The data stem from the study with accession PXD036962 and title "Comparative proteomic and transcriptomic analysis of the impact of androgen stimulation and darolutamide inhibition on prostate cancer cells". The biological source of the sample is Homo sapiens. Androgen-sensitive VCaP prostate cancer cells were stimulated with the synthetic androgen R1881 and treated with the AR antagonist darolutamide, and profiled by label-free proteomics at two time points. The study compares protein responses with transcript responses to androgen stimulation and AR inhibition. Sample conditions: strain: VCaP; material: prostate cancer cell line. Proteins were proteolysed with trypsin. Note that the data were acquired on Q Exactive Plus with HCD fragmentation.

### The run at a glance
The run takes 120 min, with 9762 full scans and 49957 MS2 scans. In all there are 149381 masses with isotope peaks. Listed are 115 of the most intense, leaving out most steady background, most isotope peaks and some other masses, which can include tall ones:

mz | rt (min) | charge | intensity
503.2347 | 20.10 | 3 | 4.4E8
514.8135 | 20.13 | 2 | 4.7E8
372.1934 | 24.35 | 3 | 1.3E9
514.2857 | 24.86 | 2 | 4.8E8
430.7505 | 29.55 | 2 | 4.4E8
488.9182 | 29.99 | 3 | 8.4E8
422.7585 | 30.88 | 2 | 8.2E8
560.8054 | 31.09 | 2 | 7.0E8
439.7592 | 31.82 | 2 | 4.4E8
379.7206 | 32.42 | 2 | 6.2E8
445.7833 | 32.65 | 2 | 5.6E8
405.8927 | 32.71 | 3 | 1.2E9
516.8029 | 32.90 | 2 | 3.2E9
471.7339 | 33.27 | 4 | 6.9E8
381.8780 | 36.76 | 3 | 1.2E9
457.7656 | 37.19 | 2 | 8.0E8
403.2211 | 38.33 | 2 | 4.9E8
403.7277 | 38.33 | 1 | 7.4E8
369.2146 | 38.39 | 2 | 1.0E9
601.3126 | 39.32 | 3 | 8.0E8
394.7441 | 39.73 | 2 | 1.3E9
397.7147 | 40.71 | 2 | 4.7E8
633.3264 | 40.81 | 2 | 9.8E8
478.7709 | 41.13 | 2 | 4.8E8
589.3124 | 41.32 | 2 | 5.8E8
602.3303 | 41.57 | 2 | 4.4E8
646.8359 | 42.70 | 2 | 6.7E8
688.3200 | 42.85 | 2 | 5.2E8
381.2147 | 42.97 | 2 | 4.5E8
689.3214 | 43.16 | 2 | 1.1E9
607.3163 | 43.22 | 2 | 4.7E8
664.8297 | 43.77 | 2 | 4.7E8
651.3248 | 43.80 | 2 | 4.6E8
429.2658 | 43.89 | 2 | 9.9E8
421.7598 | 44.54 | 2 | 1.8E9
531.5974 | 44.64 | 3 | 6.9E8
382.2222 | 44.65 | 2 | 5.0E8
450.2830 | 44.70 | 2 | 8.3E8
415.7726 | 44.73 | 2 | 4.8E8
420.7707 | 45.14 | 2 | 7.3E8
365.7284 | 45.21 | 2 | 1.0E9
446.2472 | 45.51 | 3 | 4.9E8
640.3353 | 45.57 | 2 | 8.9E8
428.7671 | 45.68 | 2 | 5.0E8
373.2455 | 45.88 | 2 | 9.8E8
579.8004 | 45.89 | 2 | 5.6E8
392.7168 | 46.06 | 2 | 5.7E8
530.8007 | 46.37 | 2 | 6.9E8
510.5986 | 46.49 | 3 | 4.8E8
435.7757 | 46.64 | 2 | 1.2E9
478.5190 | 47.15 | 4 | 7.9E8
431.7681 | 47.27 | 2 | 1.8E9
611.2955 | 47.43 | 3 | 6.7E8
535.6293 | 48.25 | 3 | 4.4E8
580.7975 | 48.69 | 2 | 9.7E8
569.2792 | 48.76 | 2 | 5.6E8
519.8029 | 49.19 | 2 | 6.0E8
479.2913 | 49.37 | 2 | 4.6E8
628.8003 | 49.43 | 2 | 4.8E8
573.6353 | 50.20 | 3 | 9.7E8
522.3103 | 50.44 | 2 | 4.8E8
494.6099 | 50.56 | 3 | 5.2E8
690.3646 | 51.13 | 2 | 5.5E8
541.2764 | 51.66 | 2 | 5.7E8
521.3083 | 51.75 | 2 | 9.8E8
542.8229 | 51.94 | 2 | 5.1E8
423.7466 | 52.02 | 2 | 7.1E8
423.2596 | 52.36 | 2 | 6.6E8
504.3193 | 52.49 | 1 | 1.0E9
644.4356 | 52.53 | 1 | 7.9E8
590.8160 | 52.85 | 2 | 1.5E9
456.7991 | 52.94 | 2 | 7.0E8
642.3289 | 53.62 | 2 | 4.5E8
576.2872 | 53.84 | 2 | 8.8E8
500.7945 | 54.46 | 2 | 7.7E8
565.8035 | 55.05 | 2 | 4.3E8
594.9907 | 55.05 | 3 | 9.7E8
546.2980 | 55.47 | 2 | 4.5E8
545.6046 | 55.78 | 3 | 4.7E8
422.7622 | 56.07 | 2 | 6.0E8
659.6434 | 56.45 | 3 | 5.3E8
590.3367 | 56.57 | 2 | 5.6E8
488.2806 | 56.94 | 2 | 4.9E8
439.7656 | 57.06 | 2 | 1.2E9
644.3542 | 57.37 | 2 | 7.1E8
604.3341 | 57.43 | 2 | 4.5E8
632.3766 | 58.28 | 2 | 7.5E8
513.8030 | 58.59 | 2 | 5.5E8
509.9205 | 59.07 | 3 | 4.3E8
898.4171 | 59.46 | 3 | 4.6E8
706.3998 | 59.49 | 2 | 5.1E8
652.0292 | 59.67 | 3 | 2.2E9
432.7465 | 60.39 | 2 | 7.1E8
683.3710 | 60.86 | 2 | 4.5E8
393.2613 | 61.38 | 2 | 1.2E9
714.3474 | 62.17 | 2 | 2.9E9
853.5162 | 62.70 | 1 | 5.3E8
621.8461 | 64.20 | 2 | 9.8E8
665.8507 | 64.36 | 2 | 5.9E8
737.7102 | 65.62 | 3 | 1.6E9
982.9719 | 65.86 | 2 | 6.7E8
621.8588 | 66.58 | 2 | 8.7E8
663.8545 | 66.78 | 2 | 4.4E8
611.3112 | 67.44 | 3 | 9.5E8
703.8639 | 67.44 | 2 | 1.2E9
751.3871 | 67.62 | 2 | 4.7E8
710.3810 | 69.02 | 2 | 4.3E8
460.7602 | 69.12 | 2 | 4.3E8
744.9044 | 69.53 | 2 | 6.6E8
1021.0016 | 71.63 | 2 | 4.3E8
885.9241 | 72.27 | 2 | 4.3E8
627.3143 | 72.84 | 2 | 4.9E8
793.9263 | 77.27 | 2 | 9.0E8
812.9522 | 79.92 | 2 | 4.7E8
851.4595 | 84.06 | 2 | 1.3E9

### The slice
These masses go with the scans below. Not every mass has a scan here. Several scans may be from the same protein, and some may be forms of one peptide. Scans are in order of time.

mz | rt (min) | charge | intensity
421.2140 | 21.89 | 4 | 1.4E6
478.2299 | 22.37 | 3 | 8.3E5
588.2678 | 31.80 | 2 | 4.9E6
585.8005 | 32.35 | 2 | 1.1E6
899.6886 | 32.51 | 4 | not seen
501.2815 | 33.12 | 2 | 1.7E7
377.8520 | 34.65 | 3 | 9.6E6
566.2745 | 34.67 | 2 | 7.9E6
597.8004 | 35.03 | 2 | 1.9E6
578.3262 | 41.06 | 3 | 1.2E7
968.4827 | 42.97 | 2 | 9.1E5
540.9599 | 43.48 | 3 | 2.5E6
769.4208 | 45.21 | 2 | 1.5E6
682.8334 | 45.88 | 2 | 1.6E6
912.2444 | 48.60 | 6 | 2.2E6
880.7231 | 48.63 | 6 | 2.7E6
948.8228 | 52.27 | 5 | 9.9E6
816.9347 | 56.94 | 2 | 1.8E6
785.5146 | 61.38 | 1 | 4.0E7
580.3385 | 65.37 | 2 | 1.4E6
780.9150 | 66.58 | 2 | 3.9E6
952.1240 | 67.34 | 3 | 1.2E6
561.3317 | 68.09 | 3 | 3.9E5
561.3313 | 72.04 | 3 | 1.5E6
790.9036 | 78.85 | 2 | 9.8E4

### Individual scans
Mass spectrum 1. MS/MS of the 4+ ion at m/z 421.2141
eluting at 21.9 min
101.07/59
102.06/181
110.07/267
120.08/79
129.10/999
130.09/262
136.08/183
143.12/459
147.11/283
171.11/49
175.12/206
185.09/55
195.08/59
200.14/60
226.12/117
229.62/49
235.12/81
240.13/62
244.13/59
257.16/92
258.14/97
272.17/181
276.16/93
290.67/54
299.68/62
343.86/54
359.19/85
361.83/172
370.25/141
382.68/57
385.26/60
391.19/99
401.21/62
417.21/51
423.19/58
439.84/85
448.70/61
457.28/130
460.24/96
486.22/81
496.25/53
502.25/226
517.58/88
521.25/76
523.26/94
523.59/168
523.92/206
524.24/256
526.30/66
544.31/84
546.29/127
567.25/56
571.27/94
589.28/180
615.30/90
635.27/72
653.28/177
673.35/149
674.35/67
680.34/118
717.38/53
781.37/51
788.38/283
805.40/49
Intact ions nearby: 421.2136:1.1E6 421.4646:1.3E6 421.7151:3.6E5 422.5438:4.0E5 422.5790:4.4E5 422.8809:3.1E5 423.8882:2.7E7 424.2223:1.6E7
Matched peaks: 102.06 [immonium E] | 129.10 [y1-H2O] | 130.09 [y1-NH3] | 143.12 [a2] | 147.11 [y1] | 171.11 [b2] | 200.14 [a3] | 257.16 [internal GGK[+14.0157]] | 258.14 [y2-H2O] | 276.16 [y2] | 343.86 [b10+++] | 359.19 [y3-CH4SO] | 370.25 [b4] | 382.68 [y6-NH3++] | 391.19 [y6++] | 423.19 [y3] | 448.70 [y7++] | 460.24 [y4-CH4SO] | 523.59 [y14+++] | 523.92 [y14+++ iso1] | 524.24 [y4] | 589.28 [y5-CH4SO] | 635.27 [y5-H2O] | 653.28 [y5] | 717.38 [y6-CH4SO] | 781.37 [y6]
Proposed peptides: {"LGGK[+14.0157]LSSEDKETM[+15.9949]EK": 0.80}
Protein: Endoplasmic reticulum chaperone BiP (HSPA5, P11021), if the peptide is right

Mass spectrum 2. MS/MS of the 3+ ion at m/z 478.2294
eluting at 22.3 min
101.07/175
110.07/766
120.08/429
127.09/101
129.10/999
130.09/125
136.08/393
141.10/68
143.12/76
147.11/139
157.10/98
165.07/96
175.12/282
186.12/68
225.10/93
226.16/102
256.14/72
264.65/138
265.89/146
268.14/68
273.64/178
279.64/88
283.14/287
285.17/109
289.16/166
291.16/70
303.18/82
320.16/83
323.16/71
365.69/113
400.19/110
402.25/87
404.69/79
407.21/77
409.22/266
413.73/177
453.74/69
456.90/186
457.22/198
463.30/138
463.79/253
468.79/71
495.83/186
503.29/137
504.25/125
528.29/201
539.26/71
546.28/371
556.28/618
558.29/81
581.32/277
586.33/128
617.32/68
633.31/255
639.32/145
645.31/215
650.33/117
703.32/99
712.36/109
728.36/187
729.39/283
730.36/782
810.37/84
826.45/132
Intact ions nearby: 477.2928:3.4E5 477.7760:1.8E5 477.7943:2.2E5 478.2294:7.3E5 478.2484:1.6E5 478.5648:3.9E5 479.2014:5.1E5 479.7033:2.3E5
Matched peaks: 101.07 [a1] | 110.07 [immonium H] | 120.08 [immonium F] | 129.10 [internal GV-CO] | 157.10 [internal GV] | 175.12 [y1] | 225.10 [internal SH] | 268.14 [b2-NH3] | 273.64 [y4++] | 285.17 [b2] | 365.69 [y6++] | 400.19 [b3] | 409.22 [y3] | 456.90 [precursor-CH4SO+++] | 528.29 [a5] | 539.26 [b5-NH3] | 546.28 [y4] | 556.28 [b5] | 633.31 [y5] | 639.32 [b6-CH4SO] | 703.32 [b6] | 712.36 [y6-H2O] | 730.36 [y6]
Proposed peptides: {"QRN[+0.9840]GVM[+15.9949]PSHFSR": 0.98}
Protein: Small ribosomal subunit protein eS19 (RPS19, P39019)

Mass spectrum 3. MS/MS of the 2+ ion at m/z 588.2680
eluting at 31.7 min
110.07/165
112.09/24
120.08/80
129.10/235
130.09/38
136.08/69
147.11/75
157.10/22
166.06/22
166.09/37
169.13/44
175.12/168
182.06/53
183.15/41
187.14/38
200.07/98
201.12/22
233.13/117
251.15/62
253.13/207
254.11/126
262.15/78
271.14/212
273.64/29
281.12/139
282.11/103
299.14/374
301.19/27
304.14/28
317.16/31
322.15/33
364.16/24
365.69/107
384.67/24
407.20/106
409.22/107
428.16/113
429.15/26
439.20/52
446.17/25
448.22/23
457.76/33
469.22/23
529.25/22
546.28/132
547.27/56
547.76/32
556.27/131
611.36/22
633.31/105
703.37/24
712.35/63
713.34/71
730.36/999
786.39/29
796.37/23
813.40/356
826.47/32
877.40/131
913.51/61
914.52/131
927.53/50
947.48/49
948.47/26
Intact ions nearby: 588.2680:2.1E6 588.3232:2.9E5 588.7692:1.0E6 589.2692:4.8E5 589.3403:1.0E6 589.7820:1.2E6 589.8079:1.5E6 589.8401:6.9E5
Relative to scan 2, this peptide measures about 257.14 Da lighter. Recurring here: scan 2's y1, y3, y4, y5, y6 and y6++. Shifted by that mass: scan 2's b5 to 299.14 (b3 here), b6 to 446.17 (b4 here).
Matched peaks: 110.07 [immonium H] | 112.09 [immonium R-NH3] | 120.08 [immonium F] | 129.10 [internal GV-CO] | 157.10 [internal GV] | 175.12 [y1] | 182.06 [b2-H2O] | 200.07 [b2] | 262.15 [y2] | 271.14 [a3] | 281.12 [b3-H2O] | 282.11 [b3-NH3] | 299.14 [b3] | 317.16 [y5++] | 322.15 [internal PSH] | 365.69 [y6++] | 407.20 [y7-CH4SO++] | 409.22 [y3] | 428.16 [b4-H2O] | 439.20 [y7++] | 446.17 [b4] | 469.22 [internal PSHF] | 529.25 [y4-NH3] | 546.28 [y4] | 556.27 [precursor-CH4SO++] | 633.31 [y5] | 712.35 [y6-H2O] | 713.34 [y6-NH3] | 730.36 [y6] | 813.40 [y7-CH4SO] | 877.40 [y7]
Proposed peptides: {"[+27.9949]-NGVM[+15.9949]PSHFSR": 0.75}
Protein: Small ribosomal subunit protein eS19 (RPS19, P39019), if the peptide is right

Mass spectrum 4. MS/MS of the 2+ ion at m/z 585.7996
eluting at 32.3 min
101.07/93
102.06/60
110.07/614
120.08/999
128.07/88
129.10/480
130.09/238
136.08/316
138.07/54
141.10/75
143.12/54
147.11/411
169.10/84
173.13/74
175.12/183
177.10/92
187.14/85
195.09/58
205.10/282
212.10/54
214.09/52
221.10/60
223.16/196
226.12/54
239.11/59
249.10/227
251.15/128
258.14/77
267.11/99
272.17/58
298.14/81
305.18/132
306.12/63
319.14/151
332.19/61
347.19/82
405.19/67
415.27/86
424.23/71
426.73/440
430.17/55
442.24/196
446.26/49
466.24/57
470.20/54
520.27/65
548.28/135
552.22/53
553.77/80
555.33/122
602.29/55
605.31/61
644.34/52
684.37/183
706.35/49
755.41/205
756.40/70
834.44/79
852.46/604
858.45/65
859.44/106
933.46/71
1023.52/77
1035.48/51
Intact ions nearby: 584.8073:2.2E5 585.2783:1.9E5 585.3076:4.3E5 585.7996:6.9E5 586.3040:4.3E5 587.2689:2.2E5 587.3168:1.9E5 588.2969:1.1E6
Matched peaks: 102.06 [immonium E] | 110.07 [immonium H] | 120.08 [immonium F] | 129.10 [y1-H2O] | 130.09 [y1-NH3] | 141.10 [internal PA-CO] | 147.11 [y1] | 169.10 [internal PA] | 177.10 [a2] | 195.09 [internal HG] | 205.10 [b2] | 212.10 [internal NP] | 223.16 [internal LH-CO] | 251.15 [internal LH] | 298.14 [internal PAE] | 305.18 [y3] | 319.14 [b3] | 424.23 [y4-H2O] | 426.73 [y8++] | 442.24 [y4] | 470.20 [b5-NH3] | 548.28 [internal PAELH] | 555.33 [y5] | 605.31 [internal PAELHG] | 684.37 [y6] | 755.41 [y7] | 834.44 [y8-H2O] | 852.46 [y8] | 1023.52 [y10]
Proposed peptides: {"FGNPAELHGTK": 0.99}
Protein: RalBP1-associated Eps domain-containing protein 2 (REPS2, Q8NFH8)

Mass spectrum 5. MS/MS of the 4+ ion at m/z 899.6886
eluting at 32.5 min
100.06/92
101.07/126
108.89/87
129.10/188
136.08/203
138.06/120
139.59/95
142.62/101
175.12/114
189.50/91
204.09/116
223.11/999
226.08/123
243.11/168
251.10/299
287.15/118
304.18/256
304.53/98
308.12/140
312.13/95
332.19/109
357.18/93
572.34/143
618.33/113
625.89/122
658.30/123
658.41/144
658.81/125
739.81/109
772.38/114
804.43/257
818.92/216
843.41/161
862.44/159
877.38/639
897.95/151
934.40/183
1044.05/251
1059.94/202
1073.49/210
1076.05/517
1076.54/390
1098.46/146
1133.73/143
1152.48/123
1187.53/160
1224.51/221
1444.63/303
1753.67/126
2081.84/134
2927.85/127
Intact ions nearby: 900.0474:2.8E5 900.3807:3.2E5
Matched peaks: 101.07 [immonium Q] | 129.10 [y1-H2O] | 287.15 [b2-NH3] | 304.18 [b2] | 357.18 [internal PSTA] | 572.34 [y5] | 618.33 [y11-H2O++] | 658.30 [b11++] | 772.38 [b6] | 818.92 [y16++] | 843.41 [b7] | 862.44 [y17++] | 897.95 [y18++] | 1044.05 [y22-CH4SO++] | 1073.49 [b9] | 1076.05 [y22++] | 1187.53 [b10] | 1444.63 [b12]
Proposed peptides: {"FRPENQATENQEPSTAASGPASAATM[+15.9949]KPHPTVQK with an M+1 precursor": 0.90}
Protein: RalBP1-associated Eps domain-containing protein 2 (REPS2, Q8NFH8)

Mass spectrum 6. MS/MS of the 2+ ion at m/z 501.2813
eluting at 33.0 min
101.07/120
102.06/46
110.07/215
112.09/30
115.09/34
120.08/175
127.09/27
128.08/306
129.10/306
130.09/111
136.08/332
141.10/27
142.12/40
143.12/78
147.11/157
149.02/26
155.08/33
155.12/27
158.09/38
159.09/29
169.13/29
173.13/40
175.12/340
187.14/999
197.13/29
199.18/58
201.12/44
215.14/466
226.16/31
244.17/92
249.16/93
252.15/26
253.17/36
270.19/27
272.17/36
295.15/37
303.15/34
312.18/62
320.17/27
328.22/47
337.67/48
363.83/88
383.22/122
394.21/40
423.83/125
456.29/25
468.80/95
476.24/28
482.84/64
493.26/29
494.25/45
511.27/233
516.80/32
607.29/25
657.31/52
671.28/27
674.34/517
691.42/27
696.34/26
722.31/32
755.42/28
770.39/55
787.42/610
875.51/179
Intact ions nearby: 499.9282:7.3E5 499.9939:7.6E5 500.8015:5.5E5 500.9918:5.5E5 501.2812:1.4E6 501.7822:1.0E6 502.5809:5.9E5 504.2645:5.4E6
Matched peaks: 101.07 [immonium Q] | 110.07 [immonium H] | 112.09 [immonium R-NH3] | 136.08 [immonium Y] | 158.09 [y1-NH3] | 175.12 [y1] | 187.14 [a2] | 197.13 [b2-H2O] | 215.14 [b2] | 295.15 [y2-NH3] | 312.18 [y2] | 328.22 [b3] | 337.67 [y5++] | 383.22 [y3] | 394.21 [y6++] | 493.26 [y4-H2O] | 494.25 [y4-NH3] | 511.27 [y4] | 657.31 [y5-NH3] | 674.34 [y5] | 770.39 [y6-NH3] | 787.42 [y6]
Proposed peptides: {"TLLYQAHR": 0.99}
Protein: Neutral alpha-glucosidase AB (GANAB, Q14697)

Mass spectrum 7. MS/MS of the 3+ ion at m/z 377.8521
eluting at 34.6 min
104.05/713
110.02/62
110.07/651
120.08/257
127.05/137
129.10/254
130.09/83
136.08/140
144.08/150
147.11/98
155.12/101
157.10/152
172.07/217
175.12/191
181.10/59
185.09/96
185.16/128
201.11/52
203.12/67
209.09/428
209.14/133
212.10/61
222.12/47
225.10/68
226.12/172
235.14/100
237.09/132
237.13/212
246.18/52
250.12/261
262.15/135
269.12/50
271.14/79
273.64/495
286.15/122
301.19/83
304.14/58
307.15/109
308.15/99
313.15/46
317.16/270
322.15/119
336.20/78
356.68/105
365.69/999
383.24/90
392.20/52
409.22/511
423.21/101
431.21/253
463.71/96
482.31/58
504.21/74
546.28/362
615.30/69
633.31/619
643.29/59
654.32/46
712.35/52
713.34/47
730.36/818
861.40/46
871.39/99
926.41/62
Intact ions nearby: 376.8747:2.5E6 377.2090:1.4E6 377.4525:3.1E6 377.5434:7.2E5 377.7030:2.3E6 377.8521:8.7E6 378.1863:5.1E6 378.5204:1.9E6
Against scan 2, the neutral mass is about 301.13 Da lighter. Recurring here: that scan's y1, y3, y4, y4++, y5, y6 and y6++.
Matched peaks: 104.05 [immonium M] | 110.07 [immonium H] | 120.08 [immonium F] | 129.10 [internal GV-CO] | 144.08 [a2] | 157.10 [internal GV] | 172.07 [b2] | 175.12 [y1] | 185.09 [internal PS] | 225.10 [internal SH] | 262.15 [y2] | 271.14 [b3] | 273.64 [y4++] | 304.14 [internal PSH-H2O] | 308.15 [y5-H2O++] | 317.16 [y5++] | 322.15 [internal PSH] | 356.68 [y6-H2O++] | 365.69 [y6++] | 392.20 [y3-NH3] | 409.22 [y3] | 431.21 [y7++] | 546.28 [y4] | 615.30 [y5-H2O] | 633.31 [y5] | 712.35 [y6-H2O] | 713.34 [y6-NH3] | 730.36 [y6] | 861.40 [y7]
Proposed peptides: {"NGVMPSHFSR": 0.99}
Protein: Small ribosomal subunit protein eS19 (RPS19, P39019)
Probably co-isolated: ERHPGSFDVVHVK/4 at m/z 377.45, with 147.11 [y1] | 246.18 [y2] | 383.24 [y3] | 423.21 [b3] | 482.31 [y4] | 926.41 [b8]

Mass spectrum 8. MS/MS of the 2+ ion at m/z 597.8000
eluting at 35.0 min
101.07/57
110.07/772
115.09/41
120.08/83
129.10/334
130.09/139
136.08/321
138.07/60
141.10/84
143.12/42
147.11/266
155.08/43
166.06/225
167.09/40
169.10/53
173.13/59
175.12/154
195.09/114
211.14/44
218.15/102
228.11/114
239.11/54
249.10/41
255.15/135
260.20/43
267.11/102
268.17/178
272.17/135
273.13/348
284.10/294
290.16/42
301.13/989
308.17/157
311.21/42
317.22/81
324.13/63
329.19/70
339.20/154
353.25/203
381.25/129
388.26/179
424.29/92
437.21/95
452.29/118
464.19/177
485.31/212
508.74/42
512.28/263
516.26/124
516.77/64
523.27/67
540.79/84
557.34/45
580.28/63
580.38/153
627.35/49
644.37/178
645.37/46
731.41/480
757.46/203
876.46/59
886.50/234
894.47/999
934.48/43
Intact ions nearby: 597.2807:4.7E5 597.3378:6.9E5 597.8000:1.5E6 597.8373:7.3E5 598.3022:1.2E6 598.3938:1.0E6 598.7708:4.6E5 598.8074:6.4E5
Matched peaks: 110.07 [immonium H] | 136.08 [immonium Y] | 175.12 [y1] | 211.14 [internal IP] | 255.15 [y2-NH3] | 272.17 [y2] | 273.13 [a2] | 301.13 [b2] | 464.19 [b3] | 557.34 [y5] | 644.37 [y6] | 731.41 [y7] | 876.46 [y8-H2O] | 894.47 [y8]
Proposed peptides: {"YHYSSATIPR": 0.99}
Protein: Transmembrane protein 178B (TMEM178B, H3BS89)
Probably co-isolated: LGHELQQAGLK/2 at m/z 597.34, with 147.11 [y1] | 260.20 [y2] | 308.17 [b3] | 317.22 [y3] | 388.26 [y4] | 437.21 [b4] | 757.46 [y7] | 886.50 [y8] | 934.48 [b9]

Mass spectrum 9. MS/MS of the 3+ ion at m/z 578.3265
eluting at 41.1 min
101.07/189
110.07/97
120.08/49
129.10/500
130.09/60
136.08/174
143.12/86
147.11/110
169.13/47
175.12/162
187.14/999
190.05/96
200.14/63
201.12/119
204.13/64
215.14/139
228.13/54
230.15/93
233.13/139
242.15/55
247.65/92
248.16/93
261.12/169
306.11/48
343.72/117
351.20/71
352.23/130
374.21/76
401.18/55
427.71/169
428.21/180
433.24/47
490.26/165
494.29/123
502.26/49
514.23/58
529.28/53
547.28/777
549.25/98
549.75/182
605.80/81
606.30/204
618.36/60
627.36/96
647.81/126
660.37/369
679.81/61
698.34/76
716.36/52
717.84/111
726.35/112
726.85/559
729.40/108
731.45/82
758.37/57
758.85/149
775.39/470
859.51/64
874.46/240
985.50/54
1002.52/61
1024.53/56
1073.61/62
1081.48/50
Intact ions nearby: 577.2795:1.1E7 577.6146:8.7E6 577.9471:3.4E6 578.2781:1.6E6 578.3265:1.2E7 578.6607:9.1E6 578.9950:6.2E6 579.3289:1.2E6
Matched peaks: 101.07 [immonium Q] | 129.10 [y1-H2O] | 130.09 [y1-NH3] | 136.08 [immonium Y] | 147.11 [y1] | 228.13 [internal IGG] | 230.15 [b2] | 248.16 [y2] | 374.21 [internal PYI] | 433.24 [y4] | 490.26 [y5] | 547.28 [y6] | 618.36 [b5] | 660.37 [y7] | 716.36 [internal PYIQVD] | 731.45 [b6] | 758.37 [y8-NH3] | 775.39 [y8] | 859.51 [b7] | 874.46 [y9] | 985.50 [y10-NH3] | 1002.52 [y10] | 1073.61 [b9]
Proposed peptides: {"KTKPYIQVDIGGGQTK": 0.99}
Protein: Endoplasmic reticulum chaperone BiP (HSPA5, P11021)

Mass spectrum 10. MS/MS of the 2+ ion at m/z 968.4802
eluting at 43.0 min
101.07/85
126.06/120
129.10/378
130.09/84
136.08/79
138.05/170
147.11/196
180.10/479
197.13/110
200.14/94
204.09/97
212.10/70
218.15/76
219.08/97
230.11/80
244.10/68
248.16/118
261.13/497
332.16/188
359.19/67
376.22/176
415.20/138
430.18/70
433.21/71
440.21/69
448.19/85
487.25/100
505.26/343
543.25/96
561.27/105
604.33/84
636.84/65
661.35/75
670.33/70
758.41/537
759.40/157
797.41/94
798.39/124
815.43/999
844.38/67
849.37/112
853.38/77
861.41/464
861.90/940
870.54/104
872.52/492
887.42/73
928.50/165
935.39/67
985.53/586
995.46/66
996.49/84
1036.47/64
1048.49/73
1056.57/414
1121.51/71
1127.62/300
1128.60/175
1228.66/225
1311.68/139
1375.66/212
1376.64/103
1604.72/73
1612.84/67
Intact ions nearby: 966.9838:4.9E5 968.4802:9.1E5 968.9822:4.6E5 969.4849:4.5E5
Matched peaks: 101.07 [immonium Q] | 129.10 [y1-H2O] | 130.09 [y1-NH3] | 147.11 [y1] | 197.13 [b2-CH4SO] | 212.10 [internal GPG] | 219.08 [internal M[+15.9949]A] | 230.11 [internal TQ] | 248.16 [y2] | 261.13 [b2] | 332.16 [b3] | 359.19 [y3-NH3] | 376.22 [y3] | 415.20 [b4-H2O] | 433.21 [b4] | 487.25 [y4-H2O] | 505.26 [y4] | 543.25 [b5-H2O] | 561.27 [b5] | 604.33 [y5] | 661.35 [y6] | 758.41 [y7] | 797.41 [y8-H2O] | 798.39 [y8-NH3] | 815.43 [y8] | 928.50 [y9] | 985.53 [y10] | 1056.57 [y11] | 1127.62 [y12] | 1228.66 [y13]
Proposed peptides: {"LM[+15.9949]ATQM[+15.9949]TAAGLGPGVEQTK": 0.99}
Protein: Symplekin (SYMPK, Q92797)

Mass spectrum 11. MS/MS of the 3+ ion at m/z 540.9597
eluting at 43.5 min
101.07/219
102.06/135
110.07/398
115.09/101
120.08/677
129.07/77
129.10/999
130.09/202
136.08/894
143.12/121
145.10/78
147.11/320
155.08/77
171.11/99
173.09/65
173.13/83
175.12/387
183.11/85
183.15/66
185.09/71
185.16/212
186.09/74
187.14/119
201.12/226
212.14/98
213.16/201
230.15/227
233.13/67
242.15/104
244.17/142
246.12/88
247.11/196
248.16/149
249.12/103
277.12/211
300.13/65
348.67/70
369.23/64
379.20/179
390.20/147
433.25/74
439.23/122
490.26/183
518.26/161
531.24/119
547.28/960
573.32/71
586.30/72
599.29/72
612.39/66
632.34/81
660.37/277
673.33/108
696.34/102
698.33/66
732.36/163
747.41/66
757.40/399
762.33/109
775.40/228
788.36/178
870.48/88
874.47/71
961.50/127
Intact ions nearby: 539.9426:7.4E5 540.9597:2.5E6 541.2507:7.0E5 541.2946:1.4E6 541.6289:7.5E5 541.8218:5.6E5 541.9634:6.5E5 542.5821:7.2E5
Relative to scan 9, the neutral mass is about 112.10 Da lighter. Shared peaks include scan 9's y1, y2, y5, y6, y7, y8 and y9. Shifted by that mass: that scan's b7 to 747.41 (b6 here), b9 to 961.50 (b8 here).
Matched peaks: 101.07 [immonium Q] | 129.10 [y1-H2O] | 130.09 [y1-NH3] | 136.08 [immonium Y] | 147.11 [y1] | 212.14 [b2-H2O] | 230.15 [b2] | 248.16 [y2] | 300.13 [internal GGGQ] | 390.20 [internal P[+15.9949]YI] | 490.26 [y5] | 518.26 [internal P[+15.9949]YIQ] | 547.28 [y6] | 586.30 [b11-NH3++] | 660.37 [y7] | 732.36 [internal P[+15.9949]YIQVD] | 747.41 [b6] | 775.40 [y8] | 874.47 [y9] | 961.50 [b8]
Proposed peptides: {"TKP[+15.9949]YIQVDIGGGQTK": 0.70}
Protein: Endoplasmic reticulum chaperone BiP (HSPA5, P11021), if the peptide is right

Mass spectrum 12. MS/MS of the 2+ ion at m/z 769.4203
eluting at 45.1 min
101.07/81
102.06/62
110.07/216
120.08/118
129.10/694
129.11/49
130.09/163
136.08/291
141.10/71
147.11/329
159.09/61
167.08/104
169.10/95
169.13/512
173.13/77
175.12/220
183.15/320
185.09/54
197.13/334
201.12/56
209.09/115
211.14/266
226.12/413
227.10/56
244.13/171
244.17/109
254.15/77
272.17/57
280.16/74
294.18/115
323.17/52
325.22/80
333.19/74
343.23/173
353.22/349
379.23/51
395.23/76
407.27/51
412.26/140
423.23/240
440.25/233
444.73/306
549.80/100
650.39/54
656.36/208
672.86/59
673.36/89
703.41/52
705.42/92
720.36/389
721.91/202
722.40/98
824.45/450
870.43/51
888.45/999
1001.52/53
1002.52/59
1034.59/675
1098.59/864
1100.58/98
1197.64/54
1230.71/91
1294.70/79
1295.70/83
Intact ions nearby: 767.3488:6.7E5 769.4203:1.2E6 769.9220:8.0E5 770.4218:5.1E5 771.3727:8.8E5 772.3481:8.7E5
Matched peaks: 102.06 [immonium E] | 129.10 [y1-H2O] | 130.09 [y1-NH3] | 147.11 [y1] | 226.12 [b2-H2O] | 227.10 [b2-NH3] | 244.13 [b2] | 294.18 [internal PVP] | 323.17 [b3-H2O] | 325.22 [internal KPV] | 379.23 [internal PLPA] | 407.27 [internal PVPL] | 412.26 [a4] | 423.23 [b4-NH3] | 440.25 [b4] | 444.73 [y8++] | 549.80 [y10++] | 650.39 [b6] | 656.36 [y6-CH4SO] | 720.36 [y6] | 824.45 [y8-CH4SO] | 888.45 [y8] | 1034.59 [y10-CH4SO] | 1098.59 [y10] | 1230.71 [y12-CH4SO] | 1294.70 [y12] | 1295.70 [y12 iso1]
Proposed peptides: {"DKPVPLPAPEM[+15.9949]TVK": 0.99}
Protein: Bromodomain-containing protein 8 (BRD8, Q9H0E9)

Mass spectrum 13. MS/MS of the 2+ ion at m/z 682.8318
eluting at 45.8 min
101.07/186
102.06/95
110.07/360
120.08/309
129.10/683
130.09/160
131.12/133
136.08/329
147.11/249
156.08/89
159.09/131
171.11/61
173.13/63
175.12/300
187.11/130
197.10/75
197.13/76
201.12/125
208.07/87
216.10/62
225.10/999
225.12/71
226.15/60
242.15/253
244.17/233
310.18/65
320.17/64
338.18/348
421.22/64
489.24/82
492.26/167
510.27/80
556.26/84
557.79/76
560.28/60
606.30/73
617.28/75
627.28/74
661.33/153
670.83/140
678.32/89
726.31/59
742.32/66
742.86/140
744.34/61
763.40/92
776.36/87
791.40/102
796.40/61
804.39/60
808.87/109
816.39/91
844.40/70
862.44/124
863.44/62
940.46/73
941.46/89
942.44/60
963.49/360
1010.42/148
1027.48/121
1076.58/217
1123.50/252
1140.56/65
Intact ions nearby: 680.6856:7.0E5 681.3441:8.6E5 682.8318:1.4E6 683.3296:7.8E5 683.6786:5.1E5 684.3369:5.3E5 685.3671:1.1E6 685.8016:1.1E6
Matched peaks: 110.07 [immonium H] | 136.08 [immonium Y] | 175.12 [y1] | 197.10 [a2] | 225.10 [b2] | 320.17 [b3-H2O] | 338.18 [b3] | 421.22 [b4-H2O] | 492.26 [b5-H2O] | 510.27 [b5] | 556.26 [y4] | 678.32 [y6-CH4SO] | 742.32 [y6] | 791.40 [b8-H2O] | 862.44 [y8-CH4SO] | 963.49 [y9-CH4SO] | 1027.48 [y9] | 1076.58 [y10-CH4SO] | 1140.56 [y10]
Proposed peptides: {"SHITALADYAM[+15.9949]R": 0.90}
Protein: Adenylate cyclase type 6 (ADCY6, O43306)

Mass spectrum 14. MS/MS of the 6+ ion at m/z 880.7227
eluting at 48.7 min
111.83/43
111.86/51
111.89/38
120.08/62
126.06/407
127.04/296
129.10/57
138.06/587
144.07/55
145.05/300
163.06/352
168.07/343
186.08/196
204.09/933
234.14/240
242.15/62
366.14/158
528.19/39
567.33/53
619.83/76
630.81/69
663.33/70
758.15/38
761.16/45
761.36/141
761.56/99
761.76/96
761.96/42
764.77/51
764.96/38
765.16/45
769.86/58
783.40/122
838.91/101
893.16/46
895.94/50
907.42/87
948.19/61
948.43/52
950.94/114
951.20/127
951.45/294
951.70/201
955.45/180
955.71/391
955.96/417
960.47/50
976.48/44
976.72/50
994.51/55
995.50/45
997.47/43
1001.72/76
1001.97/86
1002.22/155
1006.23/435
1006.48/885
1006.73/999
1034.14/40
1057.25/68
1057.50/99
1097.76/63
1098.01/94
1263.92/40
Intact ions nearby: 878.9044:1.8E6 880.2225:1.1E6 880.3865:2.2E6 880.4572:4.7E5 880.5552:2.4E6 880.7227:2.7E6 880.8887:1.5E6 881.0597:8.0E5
Matched peaks: 120.08 [immonium F] | 129.10 [y1-H2O] | 138.06 [oxonium HexNAc fragment] | 144.07 [oxonium HexNAc fragment] | 168.07 [oxonium HexNAc-2H2O] | 186.08 [oxonium HexNAc-H2O] | 204.09 [oxonium HexNAc] | 234.14 [y2] | 366.14 [oxonium HexHexNAc] | 528.19 [oxonium Hex2HexNAc] | 567.33 [b5] | 619.83 [b11++] | 630.81 [y11++] | 663.33 [y6] | 769.86 [y13++] | 783.40 [b7] | 838.91 [b15++] | 895.94 [b16++] | 907.42 [y15++] | 950.94 [y16++] | 951.45 [b17-NH3++] | 955.45 [Y0++++] | 955.71 [Y0++++ iso1] | 955.96 [Y0++++ iso2] | 1006.23 [Y1++++] | 1006.48 [Y1++++ iso1] | 1006.73 [Y1++++ iso2]
Proposed peptides: {"VVRPDSELGERPPEDNQSFQYDHEAFLGKEDSK, glycosylated (about 1461 Da of glycan, composition uncertain)": 0.90}
Protein: Reticulocalbin-1 (RCN1, Q15293)

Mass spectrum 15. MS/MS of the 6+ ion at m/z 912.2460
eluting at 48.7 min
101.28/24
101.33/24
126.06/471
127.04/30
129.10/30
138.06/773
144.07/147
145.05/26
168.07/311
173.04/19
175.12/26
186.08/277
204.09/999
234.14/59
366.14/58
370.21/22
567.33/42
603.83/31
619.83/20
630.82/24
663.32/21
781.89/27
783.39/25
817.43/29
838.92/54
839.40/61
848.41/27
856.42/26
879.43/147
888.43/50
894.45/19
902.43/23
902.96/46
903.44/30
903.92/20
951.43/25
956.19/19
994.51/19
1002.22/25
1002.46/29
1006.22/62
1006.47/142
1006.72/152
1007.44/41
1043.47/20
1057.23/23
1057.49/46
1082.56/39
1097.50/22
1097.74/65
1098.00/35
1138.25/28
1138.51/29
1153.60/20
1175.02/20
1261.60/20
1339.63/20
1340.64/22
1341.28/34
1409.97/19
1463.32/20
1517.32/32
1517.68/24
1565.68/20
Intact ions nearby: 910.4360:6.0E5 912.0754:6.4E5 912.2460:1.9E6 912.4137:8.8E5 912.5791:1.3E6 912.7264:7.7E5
Matched peaks: 129.10 [y1-H2O] | 138.06 [oxonium HexNAc fragment] | 144.07 [oxonium HexNAc fragment] | 168.07 [oxonium HexNAc-2H2O] | 186.08 [oxonium HexNAc-H2O] | 204.09 [oxonium HexNAc] | 234.14 [y2] | 366.14 [oxonium HexHexNAc] | 567.33 [b5] | 619.83 [b11++] | 630.82 [y11++] | 663.32 [y6] | 783.39 [b7] | 838.92 [b15++] | 994.51 [y9] | 1006.22 [Y1++++] | 1006.47 [y17-NH3++] | 1082.56 [b10] | 1097.50 [Y3++++] | 1097.74 [Y3++++ iso1] | 1098.00 [Y3++++ iso2] | 1339.63 [b23-H2O++] | 1341.28 [Y1+++]
Proposed peptides: {"VVRPDSELGERPPEDNQSFQYDHEAFLGKEDSK, glycosylated (about 1648 Da of glycan, composition uncertain), taking the precursor as the M+2 isotope peak": 0.90}
Protein: Reticulocalbin-1 (RCN1, Q15293)

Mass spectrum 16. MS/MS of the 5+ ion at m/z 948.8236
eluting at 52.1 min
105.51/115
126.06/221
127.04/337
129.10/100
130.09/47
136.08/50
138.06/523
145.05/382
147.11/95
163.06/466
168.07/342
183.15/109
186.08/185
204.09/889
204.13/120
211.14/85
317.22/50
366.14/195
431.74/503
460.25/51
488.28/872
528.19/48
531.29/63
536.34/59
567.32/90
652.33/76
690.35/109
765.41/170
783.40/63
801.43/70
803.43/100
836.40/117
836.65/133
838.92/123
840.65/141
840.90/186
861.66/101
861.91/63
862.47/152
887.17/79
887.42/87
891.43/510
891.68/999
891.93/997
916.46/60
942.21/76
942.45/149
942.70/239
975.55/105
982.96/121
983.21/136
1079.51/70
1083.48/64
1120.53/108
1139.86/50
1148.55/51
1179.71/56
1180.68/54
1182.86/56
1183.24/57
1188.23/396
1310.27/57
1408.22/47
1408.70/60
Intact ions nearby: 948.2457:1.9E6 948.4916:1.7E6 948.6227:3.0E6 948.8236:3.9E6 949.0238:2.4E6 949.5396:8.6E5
Matched peaks: 129.10 [y1-H2O] | 130.09 [y1-NH3] | 136.08 [immonium Y] | 138.06 [oxonium HexNAc fragment] | 147.11 [y1] | 168.07 [oxonium HexNAc-2H2O] | 186.08 [oxonium HexNAc-H2O] | 204.09 [oxonium HexNAc] | 204.13 [y2] | 317.22 [y3] | 366.14 [oxonium HexHexNAc] | 528.19 [oxonium Hex2HexNAc] | 567.32 [b5] | 783.40 [b7] | 801.43 [y7] | 838.92 [b15++] | 840.65 [Y0++++] | 840.90 [Y0++++ iso1] | 887.42 [b16-NH3++] | 891.43 [Y1++++] | 891.68 [Y1++++ iso1] | 891.93 [Y1++++ iso2] | 916.46 [y8] | 942.21 [Y2++++] | 942.45 [Y2++++ iso1] | 942.70 [Y2++++ iso2] | 1079.51 [y9] | 1120.53 [Y0+++] | 1188.23 [Y1+++]
Proposed peptides: {"VVRPDSELGERPPEDN[+1378.4757]QSFQYDHEAFLGK with an M+2 precursor": 0.90}
Protein: Reticulocalbin-1 (RCN1, Q15293)

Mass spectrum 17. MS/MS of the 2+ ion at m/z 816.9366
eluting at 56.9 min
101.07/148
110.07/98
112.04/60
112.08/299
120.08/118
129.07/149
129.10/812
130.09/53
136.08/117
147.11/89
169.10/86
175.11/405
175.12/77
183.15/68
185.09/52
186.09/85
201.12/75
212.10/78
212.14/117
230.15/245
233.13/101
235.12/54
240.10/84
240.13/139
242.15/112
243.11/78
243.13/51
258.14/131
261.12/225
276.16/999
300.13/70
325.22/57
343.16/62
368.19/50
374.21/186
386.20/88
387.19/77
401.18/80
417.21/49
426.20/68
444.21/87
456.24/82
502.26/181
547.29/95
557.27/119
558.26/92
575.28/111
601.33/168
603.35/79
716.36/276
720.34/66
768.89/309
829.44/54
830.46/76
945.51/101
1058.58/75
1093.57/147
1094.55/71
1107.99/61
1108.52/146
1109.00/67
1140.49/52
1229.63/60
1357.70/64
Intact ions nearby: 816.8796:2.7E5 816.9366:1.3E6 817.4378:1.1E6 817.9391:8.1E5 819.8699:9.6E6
Matched peaks: 101.07 [immonium Q] | 129.10 [y1-H2O] | 130.09 [y1-NH3] | 136.08 [immonium Y] | 147.11 [y1] | 212.14 [b2-H2O] | 230.15 [b2] | 243.11 [internal GGQ] | 258.14 [y2-H2O] | 276.16 [y2] | 300.13 [internal GGGQ] | 343.16 [internal QVD] | 374.21 [internal PYI] | 386.20 [y3-H2O] | 387.19 [y3-NH3] | 444.21 [y4-NH3] | 456.24 [internal IQVD] | 502.26 [internal PYIQ] | 557.27 [y6-H2O] | 558.26 [y6-NH3] | 575.28 [y6] | 601.33 [internal PYIQV] | 603.35 [b5] | 716.36 [internal PYIQVD] | 945.51 [b8] | 1058.58 [b9] | 1229.63 [b12] | 1357.70 [b13]
Proposed peptides: {"TKPYIQVDIGGGQT[+27.9949]K": 0.85, "TKPYIQVDIGGGQTK[+27.9949]": 0.05}
The fragments leave the site open.
Protein: Endoplasmic reticulum chaperone BiP (HSPA5, P11021)

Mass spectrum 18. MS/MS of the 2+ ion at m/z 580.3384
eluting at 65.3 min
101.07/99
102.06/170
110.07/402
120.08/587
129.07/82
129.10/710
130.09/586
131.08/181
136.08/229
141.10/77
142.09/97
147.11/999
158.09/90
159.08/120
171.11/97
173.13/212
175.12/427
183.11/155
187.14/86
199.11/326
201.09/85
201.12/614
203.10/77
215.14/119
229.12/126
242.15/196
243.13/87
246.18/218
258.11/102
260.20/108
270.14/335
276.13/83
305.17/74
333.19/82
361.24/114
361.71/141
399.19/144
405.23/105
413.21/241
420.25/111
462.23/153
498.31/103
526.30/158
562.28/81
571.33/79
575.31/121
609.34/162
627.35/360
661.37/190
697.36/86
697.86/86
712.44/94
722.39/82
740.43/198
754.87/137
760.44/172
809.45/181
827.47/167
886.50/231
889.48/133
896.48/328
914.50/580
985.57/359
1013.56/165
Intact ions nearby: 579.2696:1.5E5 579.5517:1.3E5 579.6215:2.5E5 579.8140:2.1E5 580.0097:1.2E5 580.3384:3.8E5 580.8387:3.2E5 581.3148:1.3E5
Matched peaks: 129.10 [y1-H2O] | 130.09 [y1-NH3] | 147.11 [y1] | 246.18 [y2] | 361.71 [b6-H2O++] | 405.23 [b7-H2O++] | 413.21 [b3] | 420.25 [y4] | 526.30 [b4] | 571.33 [precursor-H2O++] | 609.34 [b5-H2O] | 627.35 [b5] | 712.44 [a6] | 740.43 [b6] | 809.45 [b7-H2O] | 827.47 [b7] | 886.50 [a8] | 896.48 [b8-H2O] | 914.50 [b8] | 985.57 [a9] | 1013.56 [b9]
Proposed peptides: {"[+27.9949]-RIDITLSSVK": 0.55}
Protein: Galectin-3-binding protein (LGALS3BP, Q08380), if the peptide is right

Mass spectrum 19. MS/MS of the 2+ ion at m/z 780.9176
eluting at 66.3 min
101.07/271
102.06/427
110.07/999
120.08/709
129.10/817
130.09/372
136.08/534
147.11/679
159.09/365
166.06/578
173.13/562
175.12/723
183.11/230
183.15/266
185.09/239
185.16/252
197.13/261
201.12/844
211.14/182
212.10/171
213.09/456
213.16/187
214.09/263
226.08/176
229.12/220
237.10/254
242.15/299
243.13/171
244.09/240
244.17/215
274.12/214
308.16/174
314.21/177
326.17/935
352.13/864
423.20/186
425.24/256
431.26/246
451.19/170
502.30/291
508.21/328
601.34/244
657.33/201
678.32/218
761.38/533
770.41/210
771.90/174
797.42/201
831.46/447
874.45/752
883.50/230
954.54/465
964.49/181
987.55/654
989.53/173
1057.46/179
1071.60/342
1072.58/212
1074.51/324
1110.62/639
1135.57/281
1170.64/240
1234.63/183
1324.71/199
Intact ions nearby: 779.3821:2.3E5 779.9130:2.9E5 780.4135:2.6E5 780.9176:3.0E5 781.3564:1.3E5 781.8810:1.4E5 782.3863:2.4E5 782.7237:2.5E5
Matched peaks: 102.06 [immonium E] | 110.07 [immonium H] | 166.06 [b1] | 175.12 [y1] | 237.10 [b2] | 352.13 [b3] | 423.20 [a4] | 451.19 [b4] | 508.21 [b5] | 657.33 [y6] | 678.32 [b7] | 770.41 [y7] | 771.90 [precursor-H2O++] | 883.50 [y8] | 954.54 [y9] | 1110.62 [y11] | 1324.71 [y13]
Proposed peptides: {"[+27.9949]-HADVGVALLANAPER": 0.80}
Protein: Endoplasmic reticulum transmembrane helix translocase (ATP13A1, Q9HD20), if the peptide is right

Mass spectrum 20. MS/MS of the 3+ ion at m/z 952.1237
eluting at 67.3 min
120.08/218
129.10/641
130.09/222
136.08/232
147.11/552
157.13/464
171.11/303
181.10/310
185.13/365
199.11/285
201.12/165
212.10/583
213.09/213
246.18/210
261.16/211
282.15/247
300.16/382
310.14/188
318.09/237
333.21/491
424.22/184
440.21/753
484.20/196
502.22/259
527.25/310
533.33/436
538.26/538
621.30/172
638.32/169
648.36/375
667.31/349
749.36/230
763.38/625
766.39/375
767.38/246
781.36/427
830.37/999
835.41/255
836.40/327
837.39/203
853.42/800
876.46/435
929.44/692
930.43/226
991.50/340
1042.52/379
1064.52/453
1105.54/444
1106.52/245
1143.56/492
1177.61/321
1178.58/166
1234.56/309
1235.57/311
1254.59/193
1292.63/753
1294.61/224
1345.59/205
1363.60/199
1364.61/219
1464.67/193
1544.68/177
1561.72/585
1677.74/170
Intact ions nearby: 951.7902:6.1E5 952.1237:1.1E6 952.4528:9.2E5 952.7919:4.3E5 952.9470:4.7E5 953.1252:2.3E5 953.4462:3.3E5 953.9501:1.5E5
Matched peaks: -
Proposed peptides: none found
Some peaks fit a peptide that may have been co-isolated: ALDSDMQTLVYENYNK/2 at m/z 952.44, with 147.11 [y1] | 185.13 [b2] | 261.16 [y2] | 300.16 [b3] | 424.22 [y3] | 502.22 [b5] | 538.26 [y4] | 667.31 [y5] | 830.37 [y6] | 929.44 [y7] | 1042.52 [y8] | 1143.56 [y9]

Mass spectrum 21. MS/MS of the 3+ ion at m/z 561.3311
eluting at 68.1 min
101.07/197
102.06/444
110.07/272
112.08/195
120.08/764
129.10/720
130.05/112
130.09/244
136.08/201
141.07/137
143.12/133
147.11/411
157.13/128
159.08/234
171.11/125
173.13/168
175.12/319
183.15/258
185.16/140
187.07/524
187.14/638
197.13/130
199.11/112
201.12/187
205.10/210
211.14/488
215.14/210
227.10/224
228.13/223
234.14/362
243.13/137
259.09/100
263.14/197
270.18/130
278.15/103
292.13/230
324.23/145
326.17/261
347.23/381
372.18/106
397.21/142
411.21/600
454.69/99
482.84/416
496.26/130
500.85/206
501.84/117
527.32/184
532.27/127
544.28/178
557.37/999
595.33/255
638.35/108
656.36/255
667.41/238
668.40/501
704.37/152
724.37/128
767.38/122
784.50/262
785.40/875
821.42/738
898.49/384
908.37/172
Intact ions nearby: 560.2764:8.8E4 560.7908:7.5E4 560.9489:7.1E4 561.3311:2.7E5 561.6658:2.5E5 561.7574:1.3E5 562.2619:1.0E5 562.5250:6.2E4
Matched peaks: 101.07 [immonium Q] | 102.06 [immonium E] | 129.10 [a1] | 130.09 [y1-NH3] | 147.11 [y1] | 199.11 [b3-NH3++] | 234.14 [y2] | 270.18 [y5-H2O++] | 324.23 [internal PII] | 347.23 [y3] | 372.18 [internal ELE] | 397.21 [b3-NH3] | 527.32 [b4] | 557.37 [y5] | 638.35 [b5-H2O] | 656.36 [b5] | 667.41 [y6-H2O] | 668.40 [y6-NH3] | 784.50 [y7] | 785.40 [b6] | 898.49 [b7]
Proposed peptides: {"[+27.9949]-KKELEEIVQPIISK": 0.30, "K[+27.9949]KELEEIVQPIISK": 0.30, "KK[+27.9949]ELEEIVQPIISK": 0.30}
The fragments leave the site open.
Protein: Endoplasmic reticulum chaperone BiP (HSPA5, P11021)

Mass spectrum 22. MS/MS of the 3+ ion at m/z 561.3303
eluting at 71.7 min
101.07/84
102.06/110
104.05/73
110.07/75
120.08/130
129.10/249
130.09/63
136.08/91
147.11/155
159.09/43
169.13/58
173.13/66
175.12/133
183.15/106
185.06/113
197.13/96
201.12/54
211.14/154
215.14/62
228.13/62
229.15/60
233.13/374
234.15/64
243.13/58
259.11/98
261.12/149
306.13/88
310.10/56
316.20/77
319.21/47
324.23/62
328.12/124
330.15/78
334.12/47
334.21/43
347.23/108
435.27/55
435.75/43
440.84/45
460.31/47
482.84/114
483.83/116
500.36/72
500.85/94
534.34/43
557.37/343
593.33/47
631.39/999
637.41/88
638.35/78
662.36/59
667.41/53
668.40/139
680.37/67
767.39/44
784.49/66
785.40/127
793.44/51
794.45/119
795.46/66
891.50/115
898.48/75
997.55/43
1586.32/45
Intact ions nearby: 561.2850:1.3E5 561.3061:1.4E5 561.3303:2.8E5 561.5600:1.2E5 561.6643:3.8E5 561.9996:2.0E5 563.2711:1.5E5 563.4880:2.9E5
Matched peaks: 101.07 [immonium Q] | 102.06 [immonium E] | 129.10 [a1] | 130.09 [y1-NH3] | 147.11 [y1] | 234.15 [y2] | 324.23 [internal PII] | 334.21 [y6-H2O++] | 347.23 [y3] | 460.31 [y4] | 557.37 [y5] | 638.35 [b5-H2O] | 667.41 [y6-H2O] | 668.40 [y6-NH3] | 767.39 [b6-H2O] | 784.49 [y7] | 785.40 [b6] | 898.48 [b7] | 997.55 [b8]
Proposed peptides: {"[+27.9949]-KKELEEIVQPIISK": 0.30, "K[+27.9949]KELEEIVQPIISK": 0.30, "KK[+27.9949]ELEEIVQPIISK": 0.25}
The fragments leave the site open.
Protein: Endoplasmic reticulum chaperone BiP (HSPA5, P11021)

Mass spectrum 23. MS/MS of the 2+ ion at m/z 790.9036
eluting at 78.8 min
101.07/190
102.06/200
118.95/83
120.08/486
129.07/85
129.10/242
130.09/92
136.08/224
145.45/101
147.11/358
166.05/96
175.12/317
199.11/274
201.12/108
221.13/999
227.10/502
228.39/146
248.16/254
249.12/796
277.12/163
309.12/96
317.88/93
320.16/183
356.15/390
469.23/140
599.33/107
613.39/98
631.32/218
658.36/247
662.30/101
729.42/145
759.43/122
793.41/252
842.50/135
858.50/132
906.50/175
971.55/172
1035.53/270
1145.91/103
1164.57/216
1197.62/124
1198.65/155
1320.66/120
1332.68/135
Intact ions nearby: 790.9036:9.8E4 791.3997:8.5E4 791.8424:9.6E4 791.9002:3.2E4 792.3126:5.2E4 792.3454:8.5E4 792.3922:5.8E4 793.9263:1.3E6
Matched peaks: 102.06 [immonium E] | 120.08 [immonium F] | 129.10 [y1-H2O] | 130.09 [y1-NH3] | 147.11 [y1] | 199.11 [internal PE-CO] | 221.13 [a2] | 227.10 [internal PE] | 248.16 [y2] | 249.12 [b2] | 320.16 [b3] | 356.15 [internal PEE] | 469.23 [internal PEEI] | 599.33 [y11-CH4SO++] | 631.32 [y11++] | 729.42 [y7-CH4SO] | 793.41 [y7] | 842.50 [y8-CH4SO] | 906.50 [y8] | 971.55 [y9-CH4SO] | 1035.53 [y9] | 1164.57 [y10] | 1332.68 [y12]
Proposed peptides: {"TFAPEEIS[+27.9949]AM[+15.9949]VLTK": 0.85}
Protein: Endoplasmic reticulum chaperone BiP (HSPA5, P11021)

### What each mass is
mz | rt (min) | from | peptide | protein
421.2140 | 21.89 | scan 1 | LGGK[+14.0157]LSSEDKETM[+15.9949]EK (uncertain) | HSPA5, if the peptide is right
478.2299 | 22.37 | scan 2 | QRN[+0.9840]GVM[+15.9949]PSHFSR | RPS19
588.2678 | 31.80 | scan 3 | [+27.9949]-NGVM[+15.9949]PSHFSR (uncertain) | RPS19, if the peptide is right
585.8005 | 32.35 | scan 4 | FGNPAELHGTK | REPS2
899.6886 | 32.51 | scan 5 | FRPENQATENQEPSTAASGPASAATM[+15.9949]KPHPTVQK with an M+1 precursor | REPS2
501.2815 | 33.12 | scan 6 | TLLYQAHR | GANAB
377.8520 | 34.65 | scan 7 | NGVMPSHFSR | RPS19
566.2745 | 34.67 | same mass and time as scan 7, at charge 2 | NGVMPSHFSR | RPS19
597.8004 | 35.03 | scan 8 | YHYSSATIPR | TMEM178B
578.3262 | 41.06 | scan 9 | KTKPYIQVDIGGGQTK | HSPA5
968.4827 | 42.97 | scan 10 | LM[+15.9949]ATQM[+15.9949]TAAGLGPGVEQTK | SYMPK
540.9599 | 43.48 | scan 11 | TKP[+15.9949]YIQVDIGGGQTK (uncertain) | HSPA5, if the peptide is right
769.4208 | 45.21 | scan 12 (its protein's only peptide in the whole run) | DKPVPLPAPEM[+15.9949]TVK | BRD8 (rests on one peptide)
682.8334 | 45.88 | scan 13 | SHITALADYAM[+15.9949]R | ADCY6
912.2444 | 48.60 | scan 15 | VVRPDSELGERPPEDNQSFQYDHEAFLGKEDSK carrying about 1648 Da of N-glycan of unsettled composition, taking the precursor as the M+2 isotope peak | RCN1
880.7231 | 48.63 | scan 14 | VVRPDSELGERPPEDNQSFQYDHEAFLGKEDSK, glycosylated (about 1461 Da of glycan, composition uncertain) | RCN1
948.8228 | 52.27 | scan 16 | VVRPDSELGERPPEDN[+1378.4757]QSFQYDHEAFLGK with an M+2 precursor | RCN1
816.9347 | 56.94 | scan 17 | TKPYIQVDIGGGQT[+27.9949]K (site uncertain) | HSPA5
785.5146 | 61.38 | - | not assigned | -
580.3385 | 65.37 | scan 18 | [+27.9949]-RIDITLSSVK (uncertain) | LGALS3BP, if the peptide is right
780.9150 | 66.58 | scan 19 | [+27.9949]-HADVGVALLANAPER (uncertain) | ATP13A1, if the peptide is right
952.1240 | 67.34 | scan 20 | not assigned | -
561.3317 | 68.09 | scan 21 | [+27.9949]-KKELEEIVQPIISK (site uncertain) | HSPA5
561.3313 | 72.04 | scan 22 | [+27.9949]-KKELEEIVQPIISK (site uncertain) | HSPA5
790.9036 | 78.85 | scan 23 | TFAPEEIS[+27.9949]AM[+15.9949]VLTK | HSPA5

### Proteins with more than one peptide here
- Scans 2 and 7: 2 peptides of Small ribosomal subunit protein eS19 (RPS19, P39019). These scans cover residues 83-94 of its 145 residues. Scan 3 may belong here too.
- Scans 4 and 5: 2 peptides of RalBP1-associated Eps domain-containing protein 2 (REPS2, Q8NFH8). These scans cover residues 150-160 and 570-603 of its 660 residues.
- Scans 9, 17, 21, 22 and 23: 4 peptides of Endoplasmic reticulum chaperone BiP (HSPA5, P11021). These scans cover residues 123-152 and 620-633 of its 654 residues. Scans 1 and 11 may belong here too.
- Scans 14, 15 and 16: 2 peptides of Reticulocalbin-1 (RCN1, Q15293). These scans cover residues 38-70 of its 331 residues.